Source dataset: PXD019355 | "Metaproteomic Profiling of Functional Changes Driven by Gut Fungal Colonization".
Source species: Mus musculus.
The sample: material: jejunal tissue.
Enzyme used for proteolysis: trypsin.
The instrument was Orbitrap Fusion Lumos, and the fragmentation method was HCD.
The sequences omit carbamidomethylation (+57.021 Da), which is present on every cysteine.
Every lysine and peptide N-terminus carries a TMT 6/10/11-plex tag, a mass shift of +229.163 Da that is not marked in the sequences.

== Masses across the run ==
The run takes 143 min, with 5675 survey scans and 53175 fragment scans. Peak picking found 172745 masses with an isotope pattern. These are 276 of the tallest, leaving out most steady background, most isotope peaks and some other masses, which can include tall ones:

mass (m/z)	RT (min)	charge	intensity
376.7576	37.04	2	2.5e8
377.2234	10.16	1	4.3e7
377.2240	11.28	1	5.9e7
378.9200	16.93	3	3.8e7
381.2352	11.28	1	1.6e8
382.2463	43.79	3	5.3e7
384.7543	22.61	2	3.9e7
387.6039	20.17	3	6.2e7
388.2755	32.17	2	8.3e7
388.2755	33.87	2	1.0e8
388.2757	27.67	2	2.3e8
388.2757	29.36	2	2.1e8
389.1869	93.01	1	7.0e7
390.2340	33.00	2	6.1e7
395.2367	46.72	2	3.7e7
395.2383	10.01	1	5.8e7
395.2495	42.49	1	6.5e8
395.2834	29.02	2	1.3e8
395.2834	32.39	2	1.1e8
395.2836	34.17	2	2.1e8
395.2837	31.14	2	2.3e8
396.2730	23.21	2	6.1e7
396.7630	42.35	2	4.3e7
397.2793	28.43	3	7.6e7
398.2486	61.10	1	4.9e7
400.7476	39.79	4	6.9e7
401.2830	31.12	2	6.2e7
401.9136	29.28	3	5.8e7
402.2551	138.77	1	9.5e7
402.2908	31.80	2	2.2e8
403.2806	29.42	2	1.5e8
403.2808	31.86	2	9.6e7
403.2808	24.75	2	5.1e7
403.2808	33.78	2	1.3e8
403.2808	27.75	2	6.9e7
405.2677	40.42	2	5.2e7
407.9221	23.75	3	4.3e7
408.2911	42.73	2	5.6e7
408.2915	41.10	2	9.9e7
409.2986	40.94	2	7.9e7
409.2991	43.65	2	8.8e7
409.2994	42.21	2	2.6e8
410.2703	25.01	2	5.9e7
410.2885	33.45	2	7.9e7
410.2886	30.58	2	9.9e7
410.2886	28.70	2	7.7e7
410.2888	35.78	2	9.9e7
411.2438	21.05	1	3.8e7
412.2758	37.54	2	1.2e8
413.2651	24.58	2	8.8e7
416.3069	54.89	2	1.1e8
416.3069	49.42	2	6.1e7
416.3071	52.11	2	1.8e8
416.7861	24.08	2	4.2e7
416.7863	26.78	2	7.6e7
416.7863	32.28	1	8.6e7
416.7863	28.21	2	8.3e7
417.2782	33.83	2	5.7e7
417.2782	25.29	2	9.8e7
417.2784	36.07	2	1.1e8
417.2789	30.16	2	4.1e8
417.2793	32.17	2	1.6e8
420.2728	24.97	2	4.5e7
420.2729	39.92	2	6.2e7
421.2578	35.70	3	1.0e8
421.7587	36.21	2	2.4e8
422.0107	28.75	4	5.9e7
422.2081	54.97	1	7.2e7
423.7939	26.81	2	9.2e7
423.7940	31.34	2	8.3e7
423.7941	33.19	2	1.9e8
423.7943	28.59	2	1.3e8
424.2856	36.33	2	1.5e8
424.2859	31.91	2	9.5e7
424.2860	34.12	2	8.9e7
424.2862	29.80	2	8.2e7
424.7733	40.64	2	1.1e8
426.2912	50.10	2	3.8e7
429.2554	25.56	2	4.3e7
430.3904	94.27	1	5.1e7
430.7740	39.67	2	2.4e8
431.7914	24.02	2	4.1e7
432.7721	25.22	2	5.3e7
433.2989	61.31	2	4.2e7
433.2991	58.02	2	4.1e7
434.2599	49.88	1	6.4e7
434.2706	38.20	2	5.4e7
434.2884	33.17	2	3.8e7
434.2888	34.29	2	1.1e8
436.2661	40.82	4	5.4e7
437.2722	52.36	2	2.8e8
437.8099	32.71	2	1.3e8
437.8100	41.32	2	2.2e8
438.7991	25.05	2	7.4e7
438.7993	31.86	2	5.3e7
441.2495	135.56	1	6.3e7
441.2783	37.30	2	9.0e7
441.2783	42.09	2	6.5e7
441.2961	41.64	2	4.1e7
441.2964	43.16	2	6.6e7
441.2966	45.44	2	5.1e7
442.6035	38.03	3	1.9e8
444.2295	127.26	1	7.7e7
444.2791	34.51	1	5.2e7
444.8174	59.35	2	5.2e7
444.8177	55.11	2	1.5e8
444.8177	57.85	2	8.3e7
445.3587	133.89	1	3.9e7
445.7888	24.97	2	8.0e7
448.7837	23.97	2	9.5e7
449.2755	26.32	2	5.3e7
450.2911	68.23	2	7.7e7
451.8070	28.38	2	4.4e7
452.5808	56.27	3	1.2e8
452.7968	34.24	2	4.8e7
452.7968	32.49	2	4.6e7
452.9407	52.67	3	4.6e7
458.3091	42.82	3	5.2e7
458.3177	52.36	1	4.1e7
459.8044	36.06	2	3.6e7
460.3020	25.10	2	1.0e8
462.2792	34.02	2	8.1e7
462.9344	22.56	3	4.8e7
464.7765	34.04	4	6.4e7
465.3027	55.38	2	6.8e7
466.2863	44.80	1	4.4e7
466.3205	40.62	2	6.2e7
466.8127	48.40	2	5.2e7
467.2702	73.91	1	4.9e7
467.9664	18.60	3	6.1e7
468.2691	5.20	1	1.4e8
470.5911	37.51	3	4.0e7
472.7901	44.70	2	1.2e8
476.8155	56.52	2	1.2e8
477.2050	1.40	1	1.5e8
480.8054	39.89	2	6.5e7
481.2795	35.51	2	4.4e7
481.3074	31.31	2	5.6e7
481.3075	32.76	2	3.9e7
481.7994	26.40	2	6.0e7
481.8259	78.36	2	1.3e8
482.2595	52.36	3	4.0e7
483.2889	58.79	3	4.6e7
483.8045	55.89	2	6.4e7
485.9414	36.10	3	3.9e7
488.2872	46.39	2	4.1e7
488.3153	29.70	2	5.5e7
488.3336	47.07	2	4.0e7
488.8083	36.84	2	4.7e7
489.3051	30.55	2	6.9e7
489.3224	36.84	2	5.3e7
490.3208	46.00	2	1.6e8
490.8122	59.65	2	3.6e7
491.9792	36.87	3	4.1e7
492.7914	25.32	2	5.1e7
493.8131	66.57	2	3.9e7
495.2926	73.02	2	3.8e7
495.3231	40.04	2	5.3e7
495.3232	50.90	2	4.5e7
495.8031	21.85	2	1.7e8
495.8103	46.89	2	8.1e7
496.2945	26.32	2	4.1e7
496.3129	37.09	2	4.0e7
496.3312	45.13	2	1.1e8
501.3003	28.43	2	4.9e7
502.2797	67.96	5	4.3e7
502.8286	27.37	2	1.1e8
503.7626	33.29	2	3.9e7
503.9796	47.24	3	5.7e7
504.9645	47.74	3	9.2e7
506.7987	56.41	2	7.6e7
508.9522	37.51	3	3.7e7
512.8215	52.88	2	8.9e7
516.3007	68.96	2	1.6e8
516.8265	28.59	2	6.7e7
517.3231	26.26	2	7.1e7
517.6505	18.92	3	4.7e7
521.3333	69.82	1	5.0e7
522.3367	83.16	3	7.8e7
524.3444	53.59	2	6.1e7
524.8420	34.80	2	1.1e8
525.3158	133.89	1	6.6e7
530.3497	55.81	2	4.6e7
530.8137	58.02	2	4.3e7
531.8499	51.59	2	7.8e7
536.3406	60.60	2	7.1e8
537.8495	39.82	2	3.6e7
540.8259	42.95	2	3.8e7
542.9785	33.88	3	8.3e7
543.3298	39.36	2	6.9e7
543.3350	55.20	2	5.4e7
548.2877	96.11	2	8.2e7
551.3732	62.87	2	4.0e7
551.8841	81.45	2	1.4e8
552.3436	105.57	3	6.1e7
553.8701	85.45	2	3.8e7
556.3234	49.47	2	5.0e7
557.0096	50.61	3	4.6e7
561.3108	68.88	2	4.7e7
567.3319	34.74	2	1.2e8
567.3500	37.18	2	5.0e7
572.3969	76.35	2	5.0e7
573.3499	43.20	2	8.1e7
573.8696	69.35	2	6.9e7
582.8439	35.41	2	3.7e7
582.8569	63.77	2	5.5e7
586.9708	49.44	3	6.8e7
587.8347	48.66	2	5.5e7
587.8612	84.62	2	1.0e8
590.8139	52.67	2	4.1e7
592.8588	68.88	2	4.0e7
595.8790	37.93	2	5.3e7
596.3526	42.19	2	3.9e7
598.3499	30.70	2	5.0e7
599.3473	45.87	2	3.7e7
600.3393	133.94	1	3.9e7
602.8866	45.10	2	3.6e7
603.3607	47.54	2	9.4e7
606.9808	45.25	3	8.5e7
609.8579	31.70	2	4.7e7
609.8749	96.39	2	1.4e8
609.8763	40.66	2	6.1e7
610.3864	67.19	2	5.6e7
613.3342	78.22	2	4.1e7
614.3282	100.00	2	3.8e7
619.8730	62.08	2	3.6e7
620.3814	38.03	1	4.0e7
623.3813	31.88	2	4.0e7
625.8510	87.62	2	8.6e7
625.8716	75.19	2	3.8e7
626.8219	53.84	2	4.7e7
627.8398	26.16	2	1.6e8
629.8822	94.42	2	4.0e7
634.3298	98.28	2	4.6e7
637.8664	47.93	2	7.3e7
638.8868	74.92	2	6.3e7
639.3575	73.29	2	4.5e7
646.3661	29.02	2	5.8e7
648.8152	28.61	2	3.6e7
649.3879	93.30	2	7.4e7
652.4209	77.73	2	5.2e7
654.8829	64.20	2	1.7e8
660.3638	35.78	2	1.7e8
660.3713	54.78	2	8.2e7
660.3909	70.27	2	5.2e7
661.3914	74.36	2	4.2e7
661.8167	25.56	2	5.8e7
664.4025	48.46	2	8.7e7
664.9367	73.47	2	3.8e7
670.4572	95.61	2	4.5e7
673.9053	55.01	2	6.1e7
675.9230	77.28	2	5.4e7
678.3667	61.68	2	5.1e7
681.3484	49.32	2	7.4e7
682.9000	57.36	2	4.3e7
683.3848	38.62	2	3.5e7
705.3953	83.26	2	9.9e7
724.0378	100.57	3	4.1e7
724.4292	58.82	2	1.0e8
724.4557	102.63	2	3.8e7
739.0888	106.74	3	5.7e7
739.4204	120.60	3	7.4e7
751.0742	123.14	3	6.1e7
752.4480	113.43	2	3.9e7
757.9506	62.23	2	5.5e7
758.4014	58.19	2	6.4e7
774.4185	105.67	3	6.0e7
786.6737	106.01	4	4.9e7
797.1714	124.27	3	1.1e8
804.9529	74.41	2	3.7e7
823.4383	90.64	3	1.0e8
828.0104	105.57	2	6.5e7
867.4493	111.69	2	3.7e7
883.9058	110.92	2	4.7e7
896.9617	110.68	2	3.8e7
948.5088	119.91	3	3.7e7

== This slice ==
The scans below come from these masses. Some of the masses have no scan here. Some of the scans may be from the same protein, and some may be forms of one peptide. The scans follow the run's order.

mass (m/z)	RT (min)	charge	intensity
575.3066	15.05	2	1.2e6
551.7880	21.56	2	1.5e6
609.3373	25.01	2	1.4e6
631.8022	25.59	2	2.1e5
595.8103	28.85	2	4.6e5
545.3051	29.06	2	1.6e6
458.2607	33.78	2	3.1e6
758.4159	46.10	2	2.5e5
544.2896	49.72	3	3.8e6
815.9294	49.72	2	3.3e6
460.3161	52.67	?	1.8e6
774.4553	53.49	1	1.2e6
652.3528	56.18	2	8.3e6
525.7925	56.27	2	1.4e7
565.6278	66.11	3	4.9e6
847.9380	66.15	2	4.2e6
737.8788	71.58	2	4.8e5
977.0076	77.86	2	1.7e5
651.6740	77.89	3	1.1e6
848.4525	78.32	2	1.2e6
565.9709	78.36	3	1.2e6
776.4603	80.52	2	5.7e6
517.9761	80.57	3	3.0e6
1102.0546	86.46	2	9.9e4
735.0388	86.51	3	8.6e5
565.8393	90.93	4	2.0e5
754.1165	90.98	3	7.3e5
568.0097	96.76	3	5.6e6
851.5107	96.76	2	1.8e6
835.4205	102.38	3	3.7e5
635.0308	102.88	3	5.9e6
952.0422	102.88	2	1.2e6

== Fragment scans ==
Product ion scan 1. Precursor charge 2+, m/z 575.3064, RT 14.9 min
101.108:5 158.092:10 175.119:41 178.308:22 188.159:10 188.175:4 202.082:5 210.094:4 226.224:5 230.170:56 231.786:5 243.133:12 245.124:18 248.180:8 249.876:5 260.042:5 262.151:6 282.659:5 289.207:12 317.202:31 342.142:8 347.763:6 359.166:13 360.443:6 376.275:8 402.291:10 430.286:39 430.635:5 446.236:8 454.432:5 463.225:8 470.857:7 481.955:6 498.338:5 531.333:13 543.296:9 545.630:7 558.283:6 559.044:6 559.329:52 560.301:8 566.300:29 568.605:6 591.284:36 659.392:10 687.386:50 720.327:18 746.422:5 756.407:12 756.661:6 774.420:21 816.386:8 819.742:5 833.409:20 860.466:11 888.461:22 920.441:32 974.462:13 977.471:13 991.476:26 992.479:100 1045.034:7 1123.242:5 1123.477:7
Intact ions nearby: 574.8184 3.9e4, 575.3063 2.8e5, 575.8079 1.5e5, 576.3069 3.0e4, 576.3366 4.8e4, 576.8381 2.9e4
Annotation:
- 175.119: y1 +R
- 262.151: y2 +S
- 463.225: y4 +SN
- 591.284: y5 +Q
- 720.327: y6 +E
- 833.409: y7 +L
- 317.202: b1 +S
- 430.286: b2 +L
- 559.329: b3 +E
- 687.386: b4 +Q
- 774.420: b5 +S
- 888.461: b6 +N
- 158.092: y1-NH3
- 245.124: y2-NH3
- 359.166: y3-NH3
- 816.386: y7-NH3
- 756.407: b5-H2O
- 289.207: a1
- 402.291: a2
- 531.333: a3
- 659.392: a4
- 746.422: a5
- 860.466: a6
- 566.300: precursor-H2O++
- 202.082: int. SN
- 243.133: int. LE
- 230.170: intact tag
Candidate: SLEQSNSR
Confidence: near certain, 99%

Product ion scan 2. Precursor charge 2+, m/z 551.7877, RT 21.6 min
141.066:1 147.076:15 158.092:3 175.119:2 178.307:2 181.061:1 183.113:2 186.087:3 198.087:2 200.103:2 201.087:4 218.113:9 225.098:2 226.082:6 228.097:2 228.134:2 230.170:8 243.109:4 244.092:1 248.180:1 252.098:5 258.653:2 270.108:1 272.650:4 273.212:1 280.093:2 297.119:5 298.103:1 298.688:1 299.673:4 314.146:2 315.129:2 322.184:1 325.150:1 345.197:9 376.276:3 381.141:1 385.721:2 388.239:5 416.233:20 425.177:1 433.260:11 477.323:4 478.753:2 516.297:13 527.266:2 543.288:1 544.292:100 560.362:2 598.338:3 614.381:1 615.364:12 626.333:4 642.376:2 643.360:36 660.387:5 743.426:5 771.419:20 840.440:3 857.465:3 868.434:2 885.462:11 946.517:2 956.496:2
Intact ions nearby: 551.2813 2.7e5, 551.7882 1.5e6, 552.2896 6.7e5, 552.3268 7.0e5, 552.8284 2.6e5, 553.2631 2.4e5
Annotation:
- 147.076: y1 +Q
- 218.113: y2 +A
- 345.197: b1 +D
- 416.233: b2 +A
- 544.292: b3 +Q
- 643.360: b4 +V
- 771.419: b5 +Q
- 885.462: b6 +N
- 956.496: b7 +A
- 200.103: y2-H2O
- 201.087: y2-NH3
- 314.146: y3-H2O
- 315.129: y3-NH3
- 527.266: b3-NH3
- 626.333: b4-NH3
- 868.434: b6-NH3
- 388.239: a2
- 516.297: a3
- 615.364: a4
- 743.426: a5
- 857.465: a6
- 158.092: int. NA-CO
- 186.087: int. NA
- 228.134: int. QV
- 243.109: int. QN
- 230.170: intact tag
Candidate: DAQVQNAQ
Confidence: near certain, 99%

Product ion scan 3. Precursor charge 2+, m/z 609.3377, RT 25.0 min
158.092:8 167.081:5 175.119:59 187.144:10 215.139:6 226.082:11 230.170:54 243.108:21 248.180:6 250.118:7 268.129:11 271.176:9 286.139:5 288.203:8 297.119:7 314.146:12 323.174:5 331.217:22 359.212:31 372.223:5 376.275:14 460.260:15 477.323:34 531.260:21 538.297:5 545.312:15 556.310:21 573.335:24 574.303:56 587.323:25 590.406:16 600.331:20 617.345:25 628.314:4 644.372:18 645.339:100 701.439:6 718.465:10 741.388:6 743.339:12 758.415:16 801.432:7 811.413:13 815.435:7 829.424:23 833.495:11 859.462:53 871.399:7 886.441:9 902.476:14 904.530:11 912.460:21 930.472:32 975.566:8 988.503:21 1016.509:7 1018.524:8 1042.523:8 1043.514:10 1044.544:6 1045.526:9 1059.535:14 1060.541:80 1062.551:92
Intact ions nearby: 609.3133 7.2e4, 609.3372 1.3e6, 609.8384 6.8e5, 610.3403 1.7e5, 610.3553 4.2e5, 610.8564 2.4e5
Annotation:
- 175.119: y1 +R
- 288.203: y2 +I
- 573.335: y5 +PST
- 644.372: y6 +A
- 758.415: y7 +N
- 859.462: y8 +T
- 359.212: b1 +E
- 460.260: b2 +T
- 574.303: b3 +N
- 645.339: b4 +A
- 829.424: b6 +PS
- 930.472: b7 +T
- 158.092: y1-NH3
- 271.176: y2-NH3
- 372.223: y3-NH3
- 556.310: y5-NH3
- 741.388: y7-NH3
- 628.314: b4-NH3
- 811.413: b6-H2O
- 912.460: b7-H2O
- 331.217: a1
- 617.345: a4
- 801.432: a6
- 902.476: a7
- 600.331: precursor-H2O++
- 187.144: int. TI-CO
- 215.139: int. TI
- 268.129: int. PST-H2O
- 286.139: int. PST
- 230.170: intact tag
Candidate: ETNAPSTIR
Confidence: near certain, 99%

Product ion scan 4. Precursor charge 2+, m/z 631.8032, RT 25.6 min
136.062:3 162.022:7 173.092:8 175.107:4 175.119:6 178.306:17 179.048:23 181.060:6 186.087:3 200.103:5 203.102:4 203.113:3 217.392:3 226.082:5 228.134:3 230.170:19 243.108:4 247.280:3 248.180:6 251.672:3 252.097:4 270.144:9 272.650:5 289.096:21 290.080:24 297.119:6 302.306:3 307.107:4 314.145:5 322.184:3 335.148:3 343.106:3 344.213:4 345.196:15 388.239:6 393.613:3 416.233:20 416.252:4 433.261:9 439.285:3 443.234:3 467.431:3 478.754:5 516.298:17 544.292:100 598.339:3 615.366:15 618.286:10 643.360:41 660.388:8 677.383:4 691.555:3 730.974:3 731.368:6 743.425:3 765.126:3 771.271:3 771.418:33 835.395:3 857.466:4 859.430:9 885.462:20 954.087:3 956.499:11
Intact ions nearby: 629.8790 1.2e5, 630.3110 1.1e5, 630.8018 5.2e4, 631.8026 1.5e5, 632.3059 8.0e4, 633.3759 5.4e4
Against scan 2, the neutral mass is about 160.03 Da heavier. Recurring here: that scan's b1, b2, b3, b4, b5, b6 and b7. Moved by the same mass: scan 2's y1 to 307.107 (y2 here).
Annotation:
- 179.048: y1 +C
- 307.107: y2 +Q
- 345.196: b1 +D
- 416.233: b2 +A
- 544.292: b3 +Q
- 643.360: b4 +V
- 771.418: b5 +Q
- 885.462: b6 +N
- 956.499: b7 +A
- 289.096: y2-H2O
- 290.080: y2-NH3
- 388.239: a2
- 516.298: a3
- 615.366: a4
- 743.425: a5
- 857.466: a6
- 186.087: int. NA
- 200.103: int. AQ
- 228.134: int. QV
- 243.108: int. QN
- 314.145: int. QNA
- 230.170: intact tag
Candidate: DAQVQNAQC
Confidence: near certain, 99%

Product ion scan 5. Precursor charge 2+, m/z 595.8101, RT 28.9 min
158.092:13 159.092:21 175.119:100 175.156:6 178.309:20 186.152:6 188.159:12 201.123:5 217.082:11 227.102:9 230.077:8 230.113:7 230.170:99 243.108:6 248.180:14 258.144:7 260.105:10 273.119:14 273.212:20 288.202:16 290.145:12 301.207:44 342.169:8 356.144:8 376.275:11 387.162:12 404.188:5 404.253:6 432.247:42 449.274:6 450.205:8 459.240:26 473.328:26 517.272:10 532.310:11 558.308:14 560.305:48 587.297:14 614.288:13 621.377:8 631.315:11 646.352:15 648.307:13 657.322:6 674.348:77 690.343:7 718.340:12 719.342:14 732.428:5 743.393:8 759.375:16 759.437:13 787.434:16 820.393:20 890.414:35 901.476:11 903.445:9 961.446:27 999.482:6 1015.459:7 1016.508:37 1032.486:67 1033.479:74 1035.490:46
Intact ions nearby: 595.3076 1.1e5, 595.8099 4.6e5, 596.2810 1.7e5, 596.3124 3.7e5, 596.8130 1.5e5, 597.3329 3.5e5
Annotation:
- 175.119: y1 +R
- 290.145: y2 +D
- 404.188: y3 +N
- 517.272: y4 +L
- 631.315: y5 +N
- 759.375: y6 +Q
- 890.414: y7 +M
- 301.207: b1 +A
- 432.247: b2 +M
- 560.305: b3 +Q
- 674.348: b4 +N
- 787.434: b5 +L
- 901.476: b6 +N
- 1016.508: b7 +D
- 158.092: y1-NH3
- 273.119: y2-NH3
- 387.162: y3-NH3
- 614.288: y5-NH3
- 657.322: b4-NH3
- 999.482: b7-NH3
- 273.212: a1
- 404.253: a2
- 532.310: a3
- 646.352: a4
- 759.437: a5
- 587.297: precursor-NH3++
- 230.077: int. ND
- 243.108: int. QN
- 260.105: int. MQ
- 230.170: intact tag
Candidate: AMQNLNDR
Confidence: near certain, 99%

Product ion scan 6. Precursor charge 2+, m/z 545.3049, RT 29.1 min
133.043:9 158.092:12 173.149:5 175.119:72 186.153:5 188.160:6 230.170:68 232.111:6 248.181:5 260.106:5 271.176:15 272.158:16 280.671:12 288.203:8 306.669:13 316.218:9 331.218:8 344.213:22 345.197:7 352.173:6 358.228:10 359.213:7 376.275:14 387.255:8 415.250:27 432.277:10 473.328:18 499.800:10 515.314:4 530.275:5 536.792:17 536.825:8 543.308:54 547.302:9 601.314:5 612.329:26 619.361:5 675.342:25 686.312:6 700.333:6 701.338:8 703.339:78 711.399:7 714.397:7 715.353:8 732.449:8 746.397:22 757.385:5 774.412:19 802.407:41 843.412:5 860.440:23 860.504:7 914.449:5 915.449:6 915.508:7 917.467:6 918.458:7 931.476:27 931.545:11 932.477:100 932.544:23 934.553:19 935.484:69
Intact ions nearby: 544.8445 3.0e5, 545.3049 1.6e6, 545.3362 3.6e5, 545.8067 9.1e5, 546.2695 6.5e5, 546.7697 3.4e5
Annotation:
- 175.119: y1 +R
- 288.203: y2 +L
- 547.302: y4 +CV
- 746.397: y6 +AQ
- 344.213: b1 +N
- 415.250: b2 +A
- 543.308: b3 +Q
- 703.339: b4 +C
- 802.407: b5 +V
- 158.092: y1-NH3
- 271.176: y2-NH3
- 530.275: y4-NH3
- 686.312: b4-NH3
- 316.218: a1
- 387.255: a2
- 515.314: a3
- 675.342: a4
- 774.412: a5
- 536.792: precursor-NH3++
- 133.043: imm. C(cam)
- 230.170: intact tag
Candidate: NAQCVLR
Confidence: near certain, 99%

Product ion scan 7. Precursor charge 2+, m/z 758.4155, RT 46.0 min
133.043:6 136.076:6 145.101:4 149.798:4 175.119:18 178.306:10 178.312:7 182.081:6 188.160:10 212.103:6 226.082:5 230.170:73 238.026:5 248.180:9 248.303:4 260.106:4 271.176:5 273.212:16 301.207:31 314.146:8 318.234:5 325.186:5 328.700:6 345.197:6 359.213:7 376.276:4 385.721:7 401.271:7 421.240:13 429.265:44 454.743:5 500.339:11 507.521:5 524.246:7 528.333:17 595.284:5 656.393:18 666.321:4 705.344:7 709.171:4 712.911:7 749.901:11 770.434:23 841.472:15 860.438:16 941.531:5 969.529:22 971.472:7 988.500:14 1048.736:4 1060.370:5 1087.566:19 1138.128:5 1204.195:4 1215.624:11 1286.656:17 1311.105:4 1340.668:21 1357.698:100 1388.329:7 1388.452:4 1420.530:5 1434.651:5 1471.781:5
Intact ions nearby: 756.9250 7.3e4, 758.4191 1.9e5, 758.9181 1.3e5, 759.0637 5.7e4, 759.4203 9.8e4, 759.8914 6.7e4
Compared with scan 6, the neutral mass is about 426.22 Da heavier. Shared peaks include scan 6's y1. Shifted by that mass: scan 6's b1 to 770.434 (b5 here), b2 to 841.472 (b6 here), b3 to 969.529 (b7 here).
Annotation:
- 175.119: y1 +R
- 860.438: y7
- 988.500: y8 +Q
- 1087.566: y9 +V
- 1215.624: y10 +Q
- 301.207: b1 +A
- 429.265: b2 +Q
- 528.333: b3 +V
- 656.393: b4 +Q
- 770.434: b5 +N
- 841.472: b6 +A
- 969.529: b7 +Q
- 271.176: y2-NH3
- 971.472: y8-NH3
- 273.212: a1
- 401.271: a2
- 500.339: a3
- 941.531: a7
- 749.901: precursor-NH3++
- 260.106: int. CV
- 314.146: int. QNA
- 133.043: imm. C(cam)
- 230.170: intact tag
Candidate: AQVQNAQCVLR
Confidence: near certain, 99%

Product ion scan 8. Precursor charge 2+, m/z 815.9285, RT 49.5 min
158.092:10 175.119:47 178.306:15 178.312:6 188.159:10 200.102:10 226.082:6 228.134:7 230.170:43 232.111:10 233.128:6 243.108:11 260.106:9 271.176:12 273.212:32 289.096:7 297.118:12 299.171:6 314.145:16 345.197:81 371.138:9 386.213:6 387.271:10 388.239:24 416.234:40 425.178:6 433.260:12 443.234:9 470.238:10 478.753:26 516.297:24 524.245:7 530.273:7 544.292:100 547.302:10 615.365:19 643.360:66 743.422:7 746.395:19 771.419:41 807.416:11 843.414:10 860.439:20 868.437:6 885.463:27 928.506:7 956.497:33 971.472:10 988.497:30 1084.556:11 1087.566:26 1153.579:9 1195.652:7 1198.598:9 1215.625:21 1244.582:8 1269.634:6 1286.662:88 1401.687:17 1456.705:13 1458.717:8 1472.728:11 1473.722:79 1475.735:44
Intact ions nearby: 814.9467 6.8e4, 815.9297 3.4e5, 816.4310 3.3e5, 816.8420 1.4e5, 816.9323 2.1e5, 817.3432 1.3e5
Against scan 7, this peptide measures about 115.03 Da heavier. Recurring here: that scan's y1, y7, y8, y9 and y10. Moved by the same mass: that scan's b1 to 416.234 (b2 here), b2 to 544.292 (b3 here), b3 to 643.360 (b4 here), b4 to 771.419 (b5 here), b5 to 885.463 (b6 here).
Annotation:
- 175.119: y1 +R
- 387.271: y3 +VL
- 547.302: y4 +C
- 746.395: y6 +AQ
- 860.439: y7 +N
- 988.497: y8 +Q
- 1087.566: y9 +V
- 1215.625: y10 +Q
- 1286.662: y11 +A
- 345.197: b1 +D
- 416.234: b2 +A
- 544.292: b3 +Q
- 643.360: b4 +V
- 771.419: b5 +Q
- 885.463: b6 +N
- 956.497: b7 +A
- 1084.556: b8 +Q
- 1244.582: b9 +C
- 158.092: y1-NH3
- 271.176: y2-NH3
- 530.273: y4-NH3
- 843.414: y7-NH3
- 971.472: y8-NH3
- 1198.598: y10-NH3
- 1269.634: y11-NH3
- 868.437: b6-NH3
- 388.239: a2
- 516.297: a3
- 615.365: a4
- 743.422: a5
- 928.506: a7
- 807.416: precursor-NH3++
- 200.102: int. AQ
- 228.134: int. QV
- 232.111: int. CV-CO
- 243.108: int. QN
- 260.106: int. CV
- 289.096: int. QC
- 299.171: int. AQV
- 314.145: int. QNA
- 470.238: int. QVQN
- 230.170: intact tag
Candidate: DAQVQNAQCVLR
Confidence: near certain, 99%

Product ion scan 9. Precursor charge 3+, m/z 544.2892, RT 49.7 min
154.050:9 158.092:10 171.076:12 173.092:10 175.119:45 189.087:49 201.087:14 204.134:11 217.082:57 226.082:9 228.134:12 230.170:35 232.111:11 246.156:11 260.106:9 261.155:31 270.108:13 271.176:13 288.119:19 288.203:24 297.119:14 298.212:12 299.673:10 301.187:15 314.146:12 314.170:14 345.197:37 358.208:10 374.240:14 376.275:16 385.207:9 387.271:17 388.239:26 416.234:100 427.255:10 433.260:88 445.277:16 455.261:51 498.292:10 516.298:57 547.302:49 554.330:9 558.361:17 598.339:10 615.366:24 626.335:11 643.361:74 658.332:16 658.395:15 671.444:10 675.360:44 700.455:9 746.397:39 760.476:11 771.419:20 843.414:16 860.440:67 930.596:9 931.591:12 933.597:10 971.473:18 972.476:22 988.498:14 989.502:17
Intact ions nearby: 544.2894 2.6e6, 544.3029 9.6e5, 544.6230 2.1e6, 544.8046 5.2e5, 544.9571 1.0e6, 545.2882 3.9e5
The same neutral mass as scan 8, at another charge and at about the same time. Shared peaks include that scan's b4, b5, y1, y3, y4, y6, y7 and y8.
Annotation:
- 175.119: y1 +R
- 288.203: y2 +L
- 387.271: y3 +V
- 547.302: y4 +C
- 675.360: y5 +Q
- 746.397: y6 +A
- 860.440: y7 +N
- 988.498: y8 +Q
- 345.197: b1 +D
- 416.234: b2 +A
- 643.361: b4 +QV
- 771.419: b5 +Q
- 158.092: y1-NH3
- 271.176: y2-NH3
- 658.332: y5-NH3
- 843.414: y7-NH3
- 971.473: y8-NH3
- 626.335: b4-NH3
- 388.239: a2
- 516.298: a3
- 615.366: a4
- 228.134: int. QV
- 232.111: int. CV-CO
- 260.106: int. CV
- 314.146: int. QNA
- 230.170: intact tag
- 972.476: y8-NH3 isotope
- 989.502: y8 isotope
Candidate: DAQVQNAQCVLR
Confidence: near certain, 99%

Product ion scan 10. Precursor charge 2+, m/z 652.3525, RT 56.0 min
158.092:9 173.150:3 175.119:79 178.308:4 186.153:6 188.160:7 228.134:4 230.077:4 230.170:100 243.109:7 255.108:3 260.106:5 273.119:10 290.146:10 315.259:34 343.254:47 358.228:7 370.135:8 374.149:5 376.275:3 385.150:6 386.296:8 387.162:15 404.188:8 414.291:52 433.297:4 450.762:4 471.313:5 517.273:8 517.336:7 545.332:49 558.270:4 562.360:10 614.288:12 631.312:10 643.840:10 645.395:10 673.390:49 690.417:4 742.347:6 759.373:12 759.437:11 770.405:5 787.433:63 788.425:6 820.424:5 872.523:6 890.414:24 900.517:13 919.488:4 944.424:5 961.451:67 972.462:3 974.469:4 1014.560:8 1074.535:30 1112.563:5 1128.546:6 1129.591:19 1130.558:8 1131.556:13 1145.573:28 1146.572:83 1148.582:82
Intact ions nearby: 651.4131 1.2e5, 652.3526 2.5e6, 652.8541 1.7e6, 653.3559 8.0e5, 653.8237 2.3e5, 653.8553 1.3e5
Compared with scan 5, this peptide measures about 113.08 Da heavier. The peaks in common include that scan's y1, y2, y3, y4, y5, y6 and y7. Moved by the same mass: scan 5's b1 to 414.291 (b2 here), b2 to 545.332 (b3 here), b3 to 673.390 (b4 here), b4 to 787.433 (b5 here), b5 to 900.517 (b6 here).
Annotation:
- 175.119: y1 +R
- 290.146: y2 +D
- 404.188: y3 +N
- 517.273: y4 +L
- 631.312: y5 +N
- 759.373: y6 +Q
- 890.414: y7 +M
- 961.451: y8 +A
- 343.254: b1 +L
- 414.291: b2 +A
- 545.332: b3 +M
- 673.390: b4 +Q
- 787.433: b5 +N
- 900.517: b6 +L
- 1014.560: b7 +N
- 1129.591: b8 +D
- 158.092: y1-NH3
- 273.119: y2-NH3
- 387.162: y3-NH3
- 614.288: y5-NH3
- 742.347: y6-NH3
- 944.424: y8-NH3
- 770.405: b5-NH3
- 1112.563: b8-NH3
- 315.259: a1
- 386.296: a2
- 517.336: a3
- 645.395: a4
- 759.437: a5
- 872.523: a6
- 643.840: precursor-NH3++
- 228.134: int. NL
- 230.077: int. ND
- 243.109: int. QN
- 260.106: int. MQ
- 374.149: int. MQN
- 230.170: intact tag
Candidate: LAMQNLNDR
Confidence: near certain, 99%

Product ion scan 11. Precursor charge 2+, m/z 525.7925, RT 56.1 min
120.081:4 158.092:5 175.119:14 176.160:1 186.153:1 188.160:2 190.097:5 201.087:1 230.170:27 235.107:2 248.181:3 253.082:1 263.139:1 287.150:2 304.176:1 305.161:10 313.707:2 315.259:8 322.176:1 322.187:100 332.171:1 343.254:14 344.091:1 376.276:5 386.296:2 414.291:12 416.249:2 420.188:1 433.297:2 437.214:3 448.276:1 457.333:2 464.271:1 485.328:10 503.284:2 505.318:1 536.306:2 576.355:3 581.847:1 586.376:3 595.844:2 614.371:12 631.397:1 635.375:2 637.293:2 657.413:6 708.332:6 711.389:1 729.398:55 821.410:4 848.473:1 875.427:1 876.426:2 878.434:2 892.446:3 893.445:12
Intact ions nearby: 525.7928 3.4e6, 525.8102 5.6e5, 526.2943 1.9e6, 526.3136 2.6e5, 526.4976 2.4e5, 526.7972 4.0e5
Annotation:
- 175.119: y1 +R
- 322.187: y2 +F
- 437.214: y3 +D
- 637.293: y5 +AE
- 708.332: y6 +A
- 343.254: b1 +L
- 414.291: b2 +A
- 485.328: b3 +A
- 614.371: b4 +E
- 729.398: b5 +D
- 158.092: y1-NH3
- 304.176: y2-H2O
- 305.161: y2-NH3
- 420.188: y3-NH3
- 711.389: b5-H2O
- 315.259: a1
- 386.296: a2
- 457.333: a3
- 586.376: a4
- 201.087: int. AE
- 120.081: imm. F
- 230.170: intact tag
Candidate: LAAEDFR
Confidence: near certain, 99%

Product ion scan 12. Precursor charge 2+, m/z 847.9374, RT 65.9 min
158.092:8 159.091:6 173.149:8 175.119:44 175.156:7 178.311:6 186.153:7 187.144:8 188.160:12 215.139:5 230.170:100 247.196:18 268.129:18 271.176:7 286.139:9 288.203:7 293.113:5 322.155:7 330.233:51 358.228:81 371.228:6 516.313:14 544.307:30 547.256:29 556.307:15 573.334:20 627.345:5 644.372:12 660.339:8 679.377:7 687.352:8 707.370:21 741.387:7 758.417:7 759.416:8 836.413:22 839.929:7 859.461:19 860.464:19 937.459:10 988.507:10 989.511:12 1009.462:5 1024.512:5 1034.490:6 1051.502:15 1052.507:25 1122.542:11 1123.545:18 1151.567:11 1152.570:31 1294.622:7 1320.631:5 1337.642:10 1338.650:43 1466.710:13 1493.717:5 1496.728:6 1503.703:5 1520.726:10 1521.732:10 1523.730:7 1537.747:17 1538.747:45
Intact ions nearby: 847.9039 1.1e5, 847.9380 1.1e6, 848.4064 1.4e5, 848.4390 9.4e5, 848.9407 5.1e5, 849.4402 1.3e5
Against scan 3, this peptide measures about 477.20 Da heavier. Shared peaks include that scan's y1, y2, y5, y6, y7 and y8. Moved by the same mass: scan 3's b1 to 836.413 (b4 here), b2 to 937.459 (b5 here), b3 to 1051.502 (b6 here), b4 to 1122.542 (b7 here).
Annotation:
- 175.119: y1 +R
- 288.203: y2 +I
- 573.334: y5 +PST
- 644.372: y6 +A
- 758.417: y7 +N
- 859.461: y8 +T
- 988.507: y9 +E
- 1151.567: y10 +Y
- 1337.642: y11 +W
- 358.228: b1 +Q
- 544.307: b2 +W
- 707.370: b3 +Y
- 836.413: b4 +E
- 937.459: b5 +T
- 1051.502: b6 +N
- 1122.542: b7 +A
- 158.092: y1-NH3
- 271.176: y2-NH3
- 556.307: y5-NH3
- 627.345: y6-NH3
- 741.387: y7-NH3
- 1320.631: y11-NH3
- 330.233: a1
- 516.313: a2
- 679.377: a3
- 187.144: int. TI-CO
- 215.139: int. TI
- 268.129: int. PST-H2O
- 286.139: int. PST
- 293.113: int. YE
- 159.091: imm. W
- 230.170: intact tag
- 860.464: y8 isotope
Candidate: QWYETNAPSTIR
Confidence: near certain, 99%

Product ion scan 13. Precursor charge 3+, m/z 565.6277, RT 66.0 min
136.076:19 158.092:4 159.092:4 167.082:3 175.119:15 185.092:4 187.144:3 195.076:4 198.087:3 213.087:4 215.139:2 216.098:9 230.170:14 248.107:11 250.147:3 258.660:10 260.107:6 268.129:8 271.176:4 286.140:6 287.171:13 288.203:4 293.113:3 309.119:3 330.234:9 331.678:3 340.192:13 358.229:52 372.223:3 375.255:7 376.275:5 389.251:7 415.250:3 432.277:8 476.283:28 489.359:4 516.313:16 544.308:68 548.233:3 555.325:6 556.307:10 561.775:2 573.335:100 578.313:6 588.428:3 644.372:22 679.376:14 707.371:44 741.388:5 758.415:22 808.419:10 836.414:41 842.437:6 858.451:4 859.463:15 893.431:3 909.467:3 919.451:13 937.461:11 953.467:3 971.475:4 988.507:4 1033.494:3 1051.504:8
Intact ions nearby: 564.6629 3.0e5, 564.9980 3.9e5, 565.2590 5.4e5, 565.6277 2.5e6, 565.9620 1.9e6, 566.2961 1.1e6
Same neutral mass as scan 12, in a different charge state and at about the same time. The peaks in common include that scan's b6, y1, y2, y5, y6, y7, y8 and y9.
Annotation:
- 175.119: y1 +R
- 288.203: y2 +I
- 389.251: y3 +T
- 476.283: y4 +S
- 573.335: y5 +P
- 287.171: y5++
- 644.372: y6 +A
- 758.415: y7 +N
- 859.463: y8 +T
- 988.507: y9 +E
- 358.229: b1 +Q
- 544.308: b2 +W
- 707.371: b3 +Y
- 836.414: b4 +E
- 937.461: b5 +T
- 1051.504: b6 +N
- 158.092: y1-NH3
- 271.176: y2-NH3
- 372.223: y3-NH3
- 555.325: y5-H2O
- 556.307: y5-NH3
- 741.388: y7-NH3
- 842.437: y8-NH3
- 971.475: y9-NH3
- 919.451: b5-H2O
- 1033.494: b6-H2O
- 330.234: a1
- 516.313: a2
- 679.376: a3
- 808.419: a4
- 909.467: a5
- 167.082: int. PS-H2O
- 185.092: int. PS
- 187.144: int. TI-CO
- 198.087: int. TN-H2O
- 215.139: int. TI
- 216.098: int. TN
- 268.129: int. PST-H2O
- 286.140: int. PST
- 293.113: int. YE
- 136.076: imm. Y
- 159.092: imm. W
- 230.170: intact tag
Candidate: QWYETNAPSTIR
Confidence: near certain, 99%

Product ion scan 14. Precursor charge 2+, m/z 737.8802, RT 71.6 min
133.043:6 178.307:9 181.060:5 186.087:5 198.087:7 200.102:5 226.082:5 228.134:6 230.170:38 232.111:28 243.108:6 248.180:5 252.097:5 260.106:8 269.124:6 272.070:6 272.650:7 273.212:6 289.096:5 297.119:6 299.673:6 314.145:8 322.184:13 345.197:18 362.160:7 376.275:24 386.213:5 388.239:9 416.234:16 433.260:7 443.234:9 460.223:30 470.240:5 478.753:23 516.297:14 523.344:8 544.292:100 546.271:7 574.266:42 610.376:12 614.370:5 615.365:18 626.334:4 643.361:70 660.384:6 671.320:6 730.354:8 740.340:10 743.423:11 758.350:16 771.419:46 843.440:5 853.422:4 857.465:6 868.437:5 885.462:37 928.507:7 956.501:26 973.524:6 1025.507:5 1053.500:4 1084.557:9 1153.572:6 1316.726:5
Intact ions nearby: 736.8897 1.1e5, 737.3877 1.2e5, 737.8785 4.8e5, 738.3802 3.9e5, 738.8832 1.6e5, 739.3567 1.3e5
Relative to scan 8, the neutral mass is about 156.10 Da lighter. The peaks in common include that scan's b1, b2, b3, b4, b5, b6, b7 and b8.
Annotation:
- 345.197: b1 +D
- 416.234: b2 +A
- 544.292: b3 +Q
- 643.361: b4 +V
- 771.419: b5 +Q
- 885.462: b6 +N
- 956.501: b7 +A
- 1084.557: b8 +Q
- 626.334: b4-NH3
- 868.437: b6-NH3
- 388.239: a2
- 516.297: a3
- 615.365: a4
- 743.423: a5
- 857.465: a6
- 928.507: a7
- 186.087: int. NA
- 200.102: int. AQ
- 228.134: int. QV
- 232.111: int. CV-CO
- 243.108: int. QN
- 260.106: int. CV
- 289.096: int. QC
- 314.145: int. QNA
- 133.043: imm. C(cam)
- 230.170: intact tag
Candidate: DAQVQNAQCVL
Confidence: near certain, 99%

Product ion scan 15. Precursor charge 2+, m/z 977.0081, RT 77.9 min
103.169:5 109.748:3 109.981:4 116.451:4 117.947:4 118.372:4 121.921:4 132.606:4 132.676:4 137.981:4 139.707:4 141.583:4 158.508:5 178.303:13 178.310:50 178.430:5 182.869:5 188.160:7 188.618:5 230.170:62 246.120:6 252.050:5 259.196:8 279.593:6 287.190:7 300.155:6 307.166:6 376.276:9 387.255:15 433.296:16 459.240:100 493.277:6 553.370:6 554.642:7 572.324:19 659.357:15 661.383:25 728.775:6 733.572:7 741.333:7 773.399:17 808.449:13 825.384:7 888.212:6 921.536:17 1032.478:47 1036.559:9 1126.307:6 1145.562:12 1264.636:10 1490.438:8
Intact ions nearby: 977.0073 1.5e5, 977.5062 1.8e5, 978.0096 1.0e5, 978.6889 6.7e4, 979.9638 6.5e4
Annotation:
- 376.276: y1 +K
- 433.296: y2 +G
- 661.383: y5 +GGN
- 808.449: y6 +F
- 921.536: y7 +L
- 1036.559: y8 +D
- 287.190: b1 +G
- 459.240: b3 +GD
- 572.324: b4 +L
- 659.357: b5 +S
- 773.399: b6 +N
- 1032.478: b9 +GSD
- 1145.562: b10 +L
- 259.196: a1
- 230.170: intact tag
Candidate: GGDLSNGSDLFGGNGK
Confidence: near certain, 99%

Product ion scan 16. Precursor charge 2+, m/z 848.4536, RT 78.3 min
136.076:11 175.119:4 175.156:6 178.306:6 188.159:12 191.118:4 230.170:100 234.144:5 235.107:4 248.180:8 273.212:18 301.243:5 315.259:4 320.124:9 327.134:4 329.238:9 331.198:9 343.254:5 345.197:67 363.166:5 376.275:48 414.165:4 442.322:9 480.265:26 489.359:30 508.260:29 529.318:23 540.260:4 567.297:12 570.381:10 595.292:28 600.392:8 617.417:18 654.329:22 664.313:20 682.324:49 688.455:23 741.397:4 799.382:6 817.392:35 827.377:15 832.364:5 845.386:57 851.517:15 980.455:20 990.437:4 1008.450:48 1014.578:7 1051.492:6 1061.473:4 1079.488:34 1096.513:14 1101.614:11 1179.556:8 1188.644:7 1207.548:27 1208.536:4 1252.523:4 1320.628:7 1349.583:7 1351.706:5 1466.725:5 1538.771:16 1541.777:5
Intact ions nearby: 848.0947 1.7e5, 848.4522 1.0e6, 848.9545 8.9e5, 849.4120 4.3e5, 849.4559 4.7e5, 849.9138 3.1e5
Annotation:
- 376.275: y1 +K
- 489.359: y2 +I
- 617.417: y3 +Q
- 688.455: y4 +A
- 851.517: y5 +Y
- 1014.578: y6 +Y
- 1101.614: y7 +S
- 1188.644: y8 +S
- 1351.706: y9 +Y
- 345.197: b1 +D
- 508.260: b2 +Y
- 595.292: b3 +S
- 682.324: b4 +S
- 845.386: b5 +Y
- 1008.450: b6 +Y
- 1079.488: b7 +A
- 1207.548: b8 +Q
- 1320.628: b9 +I
- 600.392: y3-NH3
- 664.313: b4-H2O
- 827.377: b5-H2O
- 990.437: b6-H2O
- 1061.473: b7-H2O
- 480.265: a2
- 567.297: a3
- 654.329: a4
- 817.392: a5
- 980.455: a6
- 1051.492: a7
- 1179.556: a8
- 235.107: int. YA
- 327.134: int. YY
- 363.166: int. YAQ
- 414.165: int. SYY
- 136.076: imm. Y
- 230.170: intact tag
Candidate: DYSSYYAQIK
Confidence: near certain, 99%

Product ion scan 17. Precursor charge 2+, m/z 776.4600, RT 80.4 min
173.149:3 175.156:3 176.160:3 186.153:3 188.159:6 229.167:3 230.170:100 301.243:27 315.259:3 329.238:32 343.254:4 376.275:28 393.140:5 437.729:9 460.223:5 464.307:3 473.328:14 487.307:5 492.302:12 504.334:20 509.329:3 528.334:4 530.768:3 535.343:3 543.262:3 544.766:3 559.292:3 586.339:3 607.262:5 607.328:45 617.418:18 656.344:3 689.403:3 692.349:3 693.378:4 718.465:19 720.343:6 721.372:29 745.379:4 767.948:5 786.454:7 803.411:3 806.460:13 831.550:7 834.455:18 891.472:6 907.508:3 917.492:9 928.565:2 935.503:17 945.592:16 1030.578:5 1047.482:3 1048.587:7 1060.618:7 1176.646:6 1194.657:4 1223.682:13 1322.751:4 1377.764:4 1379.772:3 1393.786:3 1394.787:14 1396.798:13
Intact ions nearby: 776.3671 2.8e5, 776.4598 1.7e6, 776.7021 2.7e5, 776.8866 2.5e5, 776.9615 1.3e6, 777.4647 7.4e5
Annotation:
- 376.275: y1 +K
- 504.334: y2 +Q
- 617.418: y3 +L
- 718.465: y4 +T
- 831.550: y5 +L
- 945.592: y6 +N
- 1060.618: y7 +D
- 1223.682: y8 +Y
- 329.238: b1 +V
- 492.302: b2 +Y
- 607.328: b3 +D
- 721.372: b4 +N
- 834.455: b5 +L
- 935.503: b6 +T
- 1048.587: b7 +L
- 1176.646: b8 +Q
- 487.307: y2-NH3
- 928.565: y6-NH3
- 917.492: b6-H2O
- 1030.578: b7-H2O
- 301.243: a1
- 464.307: a2
- 693.378: a4
- 806.460: a5
- 907.508: a6
- 767.948: precursor-NH3++
- 393.140: int. YDN
- 230.170: intact tag
Candidate: VYDNLTLQK
Confidence: near certain, 99%

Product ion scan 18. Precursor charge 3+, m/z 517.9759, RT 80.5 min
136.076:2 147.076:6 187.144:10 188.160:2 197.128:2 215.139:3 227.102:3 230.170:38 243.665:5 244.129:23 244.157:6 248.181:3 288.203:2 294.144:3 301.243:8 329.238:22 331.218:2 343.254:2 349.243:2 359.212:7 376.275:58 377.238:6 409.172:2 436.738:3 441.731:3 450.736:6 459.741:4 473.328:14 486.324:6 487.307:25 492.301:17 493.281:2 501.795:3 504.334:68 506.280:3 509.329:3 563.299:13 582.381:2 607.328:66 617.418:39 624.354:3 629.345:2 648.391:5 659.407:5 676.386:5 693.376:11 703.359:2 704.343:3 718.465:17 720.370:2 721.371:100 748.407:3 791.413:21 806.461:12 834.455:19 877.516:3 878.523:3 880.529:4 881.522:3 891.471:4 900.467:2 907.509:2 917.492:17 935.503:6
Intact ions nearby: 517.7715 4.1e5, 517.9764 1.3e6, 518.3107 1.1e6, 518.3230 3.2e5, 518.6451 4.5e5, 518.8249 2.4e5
The same neutral mass as scan 17, at another charge and at about the same time. Shared peaks include scan 17's b3, b4, b5, b6, y1, y2, y3 and y4.
Annotation:
- 376.275: y1 +K
- 504.334: y2 +Q
- 617.418: y3 +L
- 718.465: y4 +T
- 329.238: b1 +V
- 492.301: b2 +Y
- 607.328: b3 +D
- 721.371: b4 +N
- 834.455: b5 +L
- 935.503: b6 +T
- 486.324: y2-H2O
- 487.307: y2-NH3
- 244.157: y2-NH3++
- 703.359: b4-H2O
- 704.343: b4-NH3
- 917.492: b6-H2O
- 301.243: a1
- 693.376: a4
- 806.461: a5
- 907.509: a6
- 187.144: int. LT-CO
- 197.128: int. LT-H2O
- 215.139: int. LT
- 136.076: imm. Y
- 230.170: intact tag
Candidate: VYDNLTLQK
Confidence: near certain, 99%

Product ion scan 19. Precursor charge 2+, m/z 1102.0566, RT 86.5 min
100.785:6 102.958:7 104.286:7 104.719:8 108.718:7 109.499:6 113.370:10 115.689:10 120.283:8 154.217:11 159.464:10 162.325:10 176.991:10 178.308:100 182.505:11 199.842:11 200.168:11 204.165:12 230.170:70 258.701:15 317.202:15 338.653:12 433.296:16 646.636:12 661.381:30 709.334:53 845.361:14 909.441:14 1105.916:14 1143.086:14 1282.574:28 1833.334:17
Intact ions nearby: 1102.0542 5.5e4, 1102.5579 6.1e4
Relative to scan 15, this peptide measures about 250.10 Da heavier. Shared peaks include that scan's y2 and y5. Shifted by that mass: that scan's b3 to 709.334 (b5 here), b9 to 1282.574 (b11 here).
Annotation:
- 433.296: y2 +GK
- 661.381: y5 +GGN
- 317.202: b1 +S
- 709.334: b5
- 1282.574: b11
- 230.170: intact tag
Candidate: SYGGDLSNGSDLFGGNGK
Confidence: very likely, 90%

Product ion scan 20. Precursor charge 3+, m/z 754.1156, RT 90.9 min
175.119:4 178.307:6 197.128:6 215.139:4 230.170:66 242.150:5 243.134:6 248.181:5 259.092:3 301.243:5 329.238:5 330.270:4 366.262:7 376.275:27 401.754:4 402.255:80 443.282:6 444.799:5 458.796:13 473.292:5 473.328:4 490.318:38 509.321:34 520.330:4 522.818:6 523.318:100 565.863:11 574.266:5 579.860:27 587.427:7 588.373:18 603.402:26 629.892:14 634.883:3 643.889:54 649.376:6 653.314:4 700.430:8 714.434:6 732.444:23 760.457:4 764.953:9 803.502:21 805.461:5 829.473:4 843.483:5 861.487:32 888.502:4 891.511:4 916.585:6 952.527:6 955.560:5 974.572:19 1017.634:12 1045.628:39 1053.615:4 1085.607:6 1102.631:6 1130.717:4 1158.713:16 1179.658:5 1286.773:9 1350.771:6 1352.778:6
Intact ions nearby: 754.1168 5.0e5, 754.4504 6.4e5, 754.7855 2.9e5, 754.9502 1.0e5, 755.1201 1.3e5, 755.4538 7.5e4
Annotation:
- 376.275: y1 +K
- 490.318: y2 +N
- 603.402: y3 +L
- 732.444: y4 +E
- 861.487: y5 +E
- 974.572: y6 +I
- 1102.631: y7 +Q
- 587.427: b1 +K
- 803.502: b3 +TD
- 402.255: b3++
- 916.585: b4 +L
- 458.796: b4++
- 1045.628: b5 +E
- 523.318: b5++
- 1158.713: b6 +I
- 579.860: b6++
- 1286.773: b7 +Q
- 643.889: b7++
- 700.430: b8++ +I
- 764.953: b9++ +E
- 829.473: b10++ +E
- 473.292: y2-NH3
- 714.434: y4-H2O
- 843.483: y5-H2O
- 1085.607: y7-NH3
- 634.883: b7-H2O++
- 1017.634: a5
- 1130.717: a6
- 215.139: int. LE-CO
- 242.150: int. IQ
- 243.134: int. LE
- 259.092: int. EE
- 230.170: intact tag
Candidate: KTDLEIQIEELNK
Confidence: near certain, 99%

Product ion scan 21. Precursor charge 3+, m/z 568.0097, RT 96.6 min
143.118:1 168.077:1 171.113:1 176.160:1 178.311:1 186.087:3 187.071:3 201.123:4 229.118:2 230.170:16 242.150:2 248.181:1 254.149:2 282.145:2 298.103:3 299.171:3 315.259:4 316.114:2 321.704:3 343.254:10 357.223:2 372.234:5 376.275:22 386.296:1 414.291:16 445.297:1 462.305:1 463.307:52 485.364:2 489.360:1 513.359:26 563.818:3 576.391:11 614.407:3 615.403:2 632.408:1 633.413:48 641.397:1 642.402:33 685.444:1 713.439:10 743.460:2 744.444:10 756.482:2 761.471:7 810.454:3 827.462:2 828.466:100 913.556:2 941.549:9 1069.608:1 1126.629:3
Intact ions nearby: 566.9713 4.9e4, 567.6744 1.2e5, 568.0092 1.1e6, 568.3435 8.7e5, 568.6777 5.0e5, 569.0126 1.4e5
Annotation:
- 376.275: y1 +K
- 463.307: y2 +S
- 576.391: y3 +L
- 633.413: y4 +G
- 761.471: y5 +Q
- 343.254: b1 +I
- 414.291: b2 +A
- 513.359: b3 +V
- 642.402: b4 +E
- 713.439: b5 +A
- 828.466: b6 +D
- 941.549: b7 +L
- 1069.608: b8 +Q
- 1126.629: b9 +G
- 445.297: y2-H2O
- 615.403: y4-H2O
- 743.460: y5-H2O
- 744.444: y5-NH3
- 372.234: y5-H2O++
- 810.454: b6-H2O
- 315.259: a1
- 386.296: a2
- 485.364: a3
- 614.407: a4
- 685.444: a5
- 913.556: a7
- 143.118: int. AV-CO
- 171.113: int. AV
- 186.087: int. QG
- 187.071: int. AD
- 201.123: int. LS
- 229.118: int. VE
- 242.150: int. LQ
- 298.103: int. EAD-H2O
- 299.171: int. LQG
- 316.114: int. EAD
- 230.170: intact tag
Candidate: IAVEADLQGLSK
Confidence: near certain, 99%

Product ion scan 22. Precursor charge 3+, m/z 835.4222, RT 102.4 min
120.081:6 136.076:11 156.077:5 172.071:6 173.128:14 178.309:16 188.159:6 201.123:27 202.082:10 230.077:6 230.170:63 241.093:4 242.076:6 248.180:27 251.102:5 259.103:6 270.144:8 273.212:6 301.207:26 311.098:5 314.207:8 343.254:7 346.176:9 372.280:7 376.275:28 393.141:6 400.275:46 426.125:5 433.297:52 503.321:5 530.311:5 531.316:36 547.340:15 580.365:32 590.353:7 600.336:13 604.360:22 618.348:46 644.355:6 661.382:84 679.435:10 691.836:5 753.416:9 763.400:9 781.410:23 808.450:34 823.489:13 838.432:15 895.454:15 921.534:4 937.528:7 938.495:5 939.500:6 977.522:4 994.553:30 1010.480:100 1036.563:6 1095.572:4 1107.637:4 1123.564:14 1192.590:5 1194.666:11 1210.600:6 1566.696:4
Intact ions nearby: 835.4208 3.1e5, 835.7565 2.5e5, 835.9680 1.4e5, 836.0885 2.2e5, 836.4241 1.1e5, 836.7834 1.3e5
Against scan 19, the neutral mass is about 301.15 Da heavier. Recurring here: scan 19's y2 and y5. Shifted by that mass: scan 19's b1 to 618.348 (b4 here), b5 to 1010.480 (b8 here).
Annotation:
- 376.275: y1 +K
- 433.297: y2 +G
- 547.340: y3 +N
- 604.360: y4 +G
- 661.382: y5 +G
- 808.450: y6 +F
- 921.534: y7 +L
- 1036.563: y8 +D
- 301.207: b1 +A
- 400.275: b2 +V
- 531.316: b3 +M
- 618.348: b4 +S
- 781.410: b5 +Y
- 838.432: b6 +G
- 895.454: b7 +G
- 1010.480: b8 +D
- 1123.564: b9 +L
- 1210.600: b10 +S
- 530.311: y3-NH3
- 644.355: y5-NH3
- 600.336: b4-H2O
- 763.400: b5-H2O
- 1192.590: b10-H2O
- 1566.696: b14-NH3
- 273.212: a1
- 372.280: a2
- 503.321: a3
- 590.353: a4
- 753.416: a5
- 1095.572: a9
- 172.071: int. NG
- 173.128: int. LS-CO
- 201.123: int. LS
- 202.082: int. SN
- 230.077: int. GGD
- 241.093: int. SNG-H2O
- 251.102: int. SY
- 259.103: int. SNG
- 393.141: int. YGGD
- 120.081: imm. F
- 136.076: imm. Y
- 230.170: intact tag
Candidate: AVMSYGGDLSNGSDLFGGNGK
Confidence: near certain, 99%

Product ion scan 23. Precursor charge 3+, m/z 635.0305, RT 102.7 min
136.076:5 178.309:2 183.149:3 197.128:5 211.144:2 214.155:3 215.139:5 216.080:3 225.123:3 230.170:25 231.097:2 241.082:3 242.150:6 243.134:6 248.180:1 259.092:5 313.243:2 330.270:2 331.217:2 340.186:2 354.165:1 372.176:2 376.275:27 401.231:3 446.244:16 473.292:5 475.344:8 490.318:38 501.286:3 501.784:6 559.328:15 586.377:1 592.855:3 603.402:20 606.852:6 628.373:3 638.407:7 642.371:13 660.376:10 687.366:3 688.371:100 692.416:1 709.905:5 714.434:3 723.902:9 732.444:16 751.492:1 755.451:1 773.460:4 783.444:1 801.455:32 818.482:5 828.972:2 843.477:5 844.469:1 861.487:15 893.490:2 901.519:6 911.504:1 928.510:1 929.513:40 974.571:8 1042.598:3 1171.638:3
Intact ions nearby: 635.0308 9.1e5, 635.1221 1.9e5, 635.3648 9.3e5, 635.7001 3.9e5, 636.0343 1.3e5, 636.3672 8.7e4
Against scan 20, this peptide measures about 357.26 Da lighter. Recurring here: that scan's y1, y2, y3, y4, y5 and y6. Moved by the same mass: scan 20's b3 to 446.244 (b2 here), b4 to 559.328 (b3 here), b5 to 688.371 (b4 here), b6 to 801.455 (b5 here), b7 to 929.513 (b6 here).
Annotation:
- 376.275: y1 +K
- 490.318: y2 +N
- 603.402: y3 +L
- 732.444: y4 +E
- 861.487: y5 +E
- 974.571: y6 +I
- 331.217: b1 +T
- 446.244: b2 +D
- 559.328: b3 +L
- 688.371: b4 +E
- 801.455: b5 +I
- 929.513: b6 +Q
- 1042.598: b7 +I
- 1171.638: b8 +E
- 473.292: y2-NH3
- 586.377: y3-NH3
- 714.434: y4-H2O
- 843.477: y5-H2O
- 783.444: b5-H2O
- 911.504: b6-H2O
- 660.376: a4
- 773.460: a5
- 901.519: a6
- 214.155: int. IQ-CO
- 215.139: int. LE-CO
- 225.123: int. LE-H2O
- 231.097: int. EE-CO
- 241.082: int. EE-H2O
- 242.150: int. IQ
- 243.134: int. LE
- 259.092: int. EE
- 354.165: int. IEE-H2O
- 372.176: int. IEE
- 230.170: intact tag
Candidate: TDLEIQIEELNK
Confidence: near certain, 99%

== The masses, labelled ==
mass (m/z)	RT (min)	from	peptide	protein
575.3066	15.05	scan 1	SLEQSNSR	Krt20 (or a close relative)
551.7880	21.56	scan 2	DAQVQNAQ	Krt20 (or a close relative)
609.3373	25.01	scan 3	ETNAPSTIR	Krt20 (or a close relative)
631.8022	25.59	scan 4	DAQVQNAQC	Krt20 (or a close relative)
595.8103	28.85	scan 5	AMQNLNDR	Krt20 (or a close relative)
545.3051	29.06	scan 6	NAQCVLR	Krt20 (or a close relative)
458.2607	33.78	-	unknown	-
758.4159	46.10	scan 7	AQVQNAQCVLR	Krt20 (or a close relative)
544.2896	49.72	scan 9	DAQVQNAQCVLR	Krt20 (or a close relative)
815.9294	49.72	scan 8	DAQVQNAQCVLR	Krt20 (or a close relative)
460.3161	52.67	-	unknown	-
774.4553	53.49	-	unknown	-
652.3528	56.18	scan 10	LAMQNLNDR	Krt20 (or a close relative)
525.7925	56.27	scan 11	LAAEDFR	Krt20 (or a close relative)
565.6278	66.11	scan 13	QWYETNAPSTIR	Krt20 (or a close relative)
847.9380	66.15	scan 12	QWYETNAPSTIR	Krt20 (or a close relative)
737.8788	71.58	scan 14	DAQVQNAQCVL	Krt20 (or a close relative)
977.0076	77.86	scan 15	GGDLSNGSDLFGGNGK	Krt20 (or a close relative)
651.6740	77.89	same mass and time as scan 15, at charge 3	GGDLSNGSDLFGGNGK	Krt20 (or a close relative)
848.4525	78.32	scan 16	DYSSYYAQIK	Krt20 (or a close relative)
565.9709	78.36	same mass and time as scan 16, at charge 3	DYSSYYAQIK	Krt20 (or a close relative)
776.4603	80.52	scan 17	VYDNLTLQK	Krt20 (or a close relative)
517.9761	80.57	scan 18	VYDNLTLQK	Krt20 (or a close relative)
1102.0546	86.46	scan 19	SYGGDLSNGSDLFGGNGK	Krt20 (or a close relative)
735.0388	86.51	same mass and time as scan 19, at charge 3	SYGGDLSNGSDLFGGNGK	Krt20 (or a close relative)
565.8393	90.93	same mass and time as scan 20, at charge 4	KTDLEIQIEELNK	Krt20 (or a close relative)
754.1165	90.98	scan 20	KTDLEIQIEELNK	Krt20 (or a close relative)
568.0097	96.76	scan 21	IAVEADLQGLSK	Krt20 (or a close relative)
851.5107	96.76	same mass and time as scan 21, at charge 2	IAVEADLQGLSK	Krt20 (or a close relative)
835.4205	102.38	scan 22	AVMSYGGDLSNGSDLFGGNGK	Krt20 (or a close relative)
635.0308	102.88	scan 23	TDLEIQIEELNK	Krt20 (or a close relative)
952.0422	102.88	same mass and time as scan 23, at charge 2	TDLEIQIEELNK	Krt20 (or a close relative)

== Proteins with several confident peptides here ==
- Scans 1, 2, 3, 4, 5, 6, 7, 8, 9, 10, 11, 12, 13, 14, 15, 16, 17, 18, 19, 20, 21, 22 and 23: 20 peptides of Keratin, type I cytoskeletal 20 (Krt20, Q9D312). These scans cover residues 58-87, 97-104, 111-132, 140-151, 157-163 and 174-206 of its 431 residues. 2 of the peptides could also come from a close relative.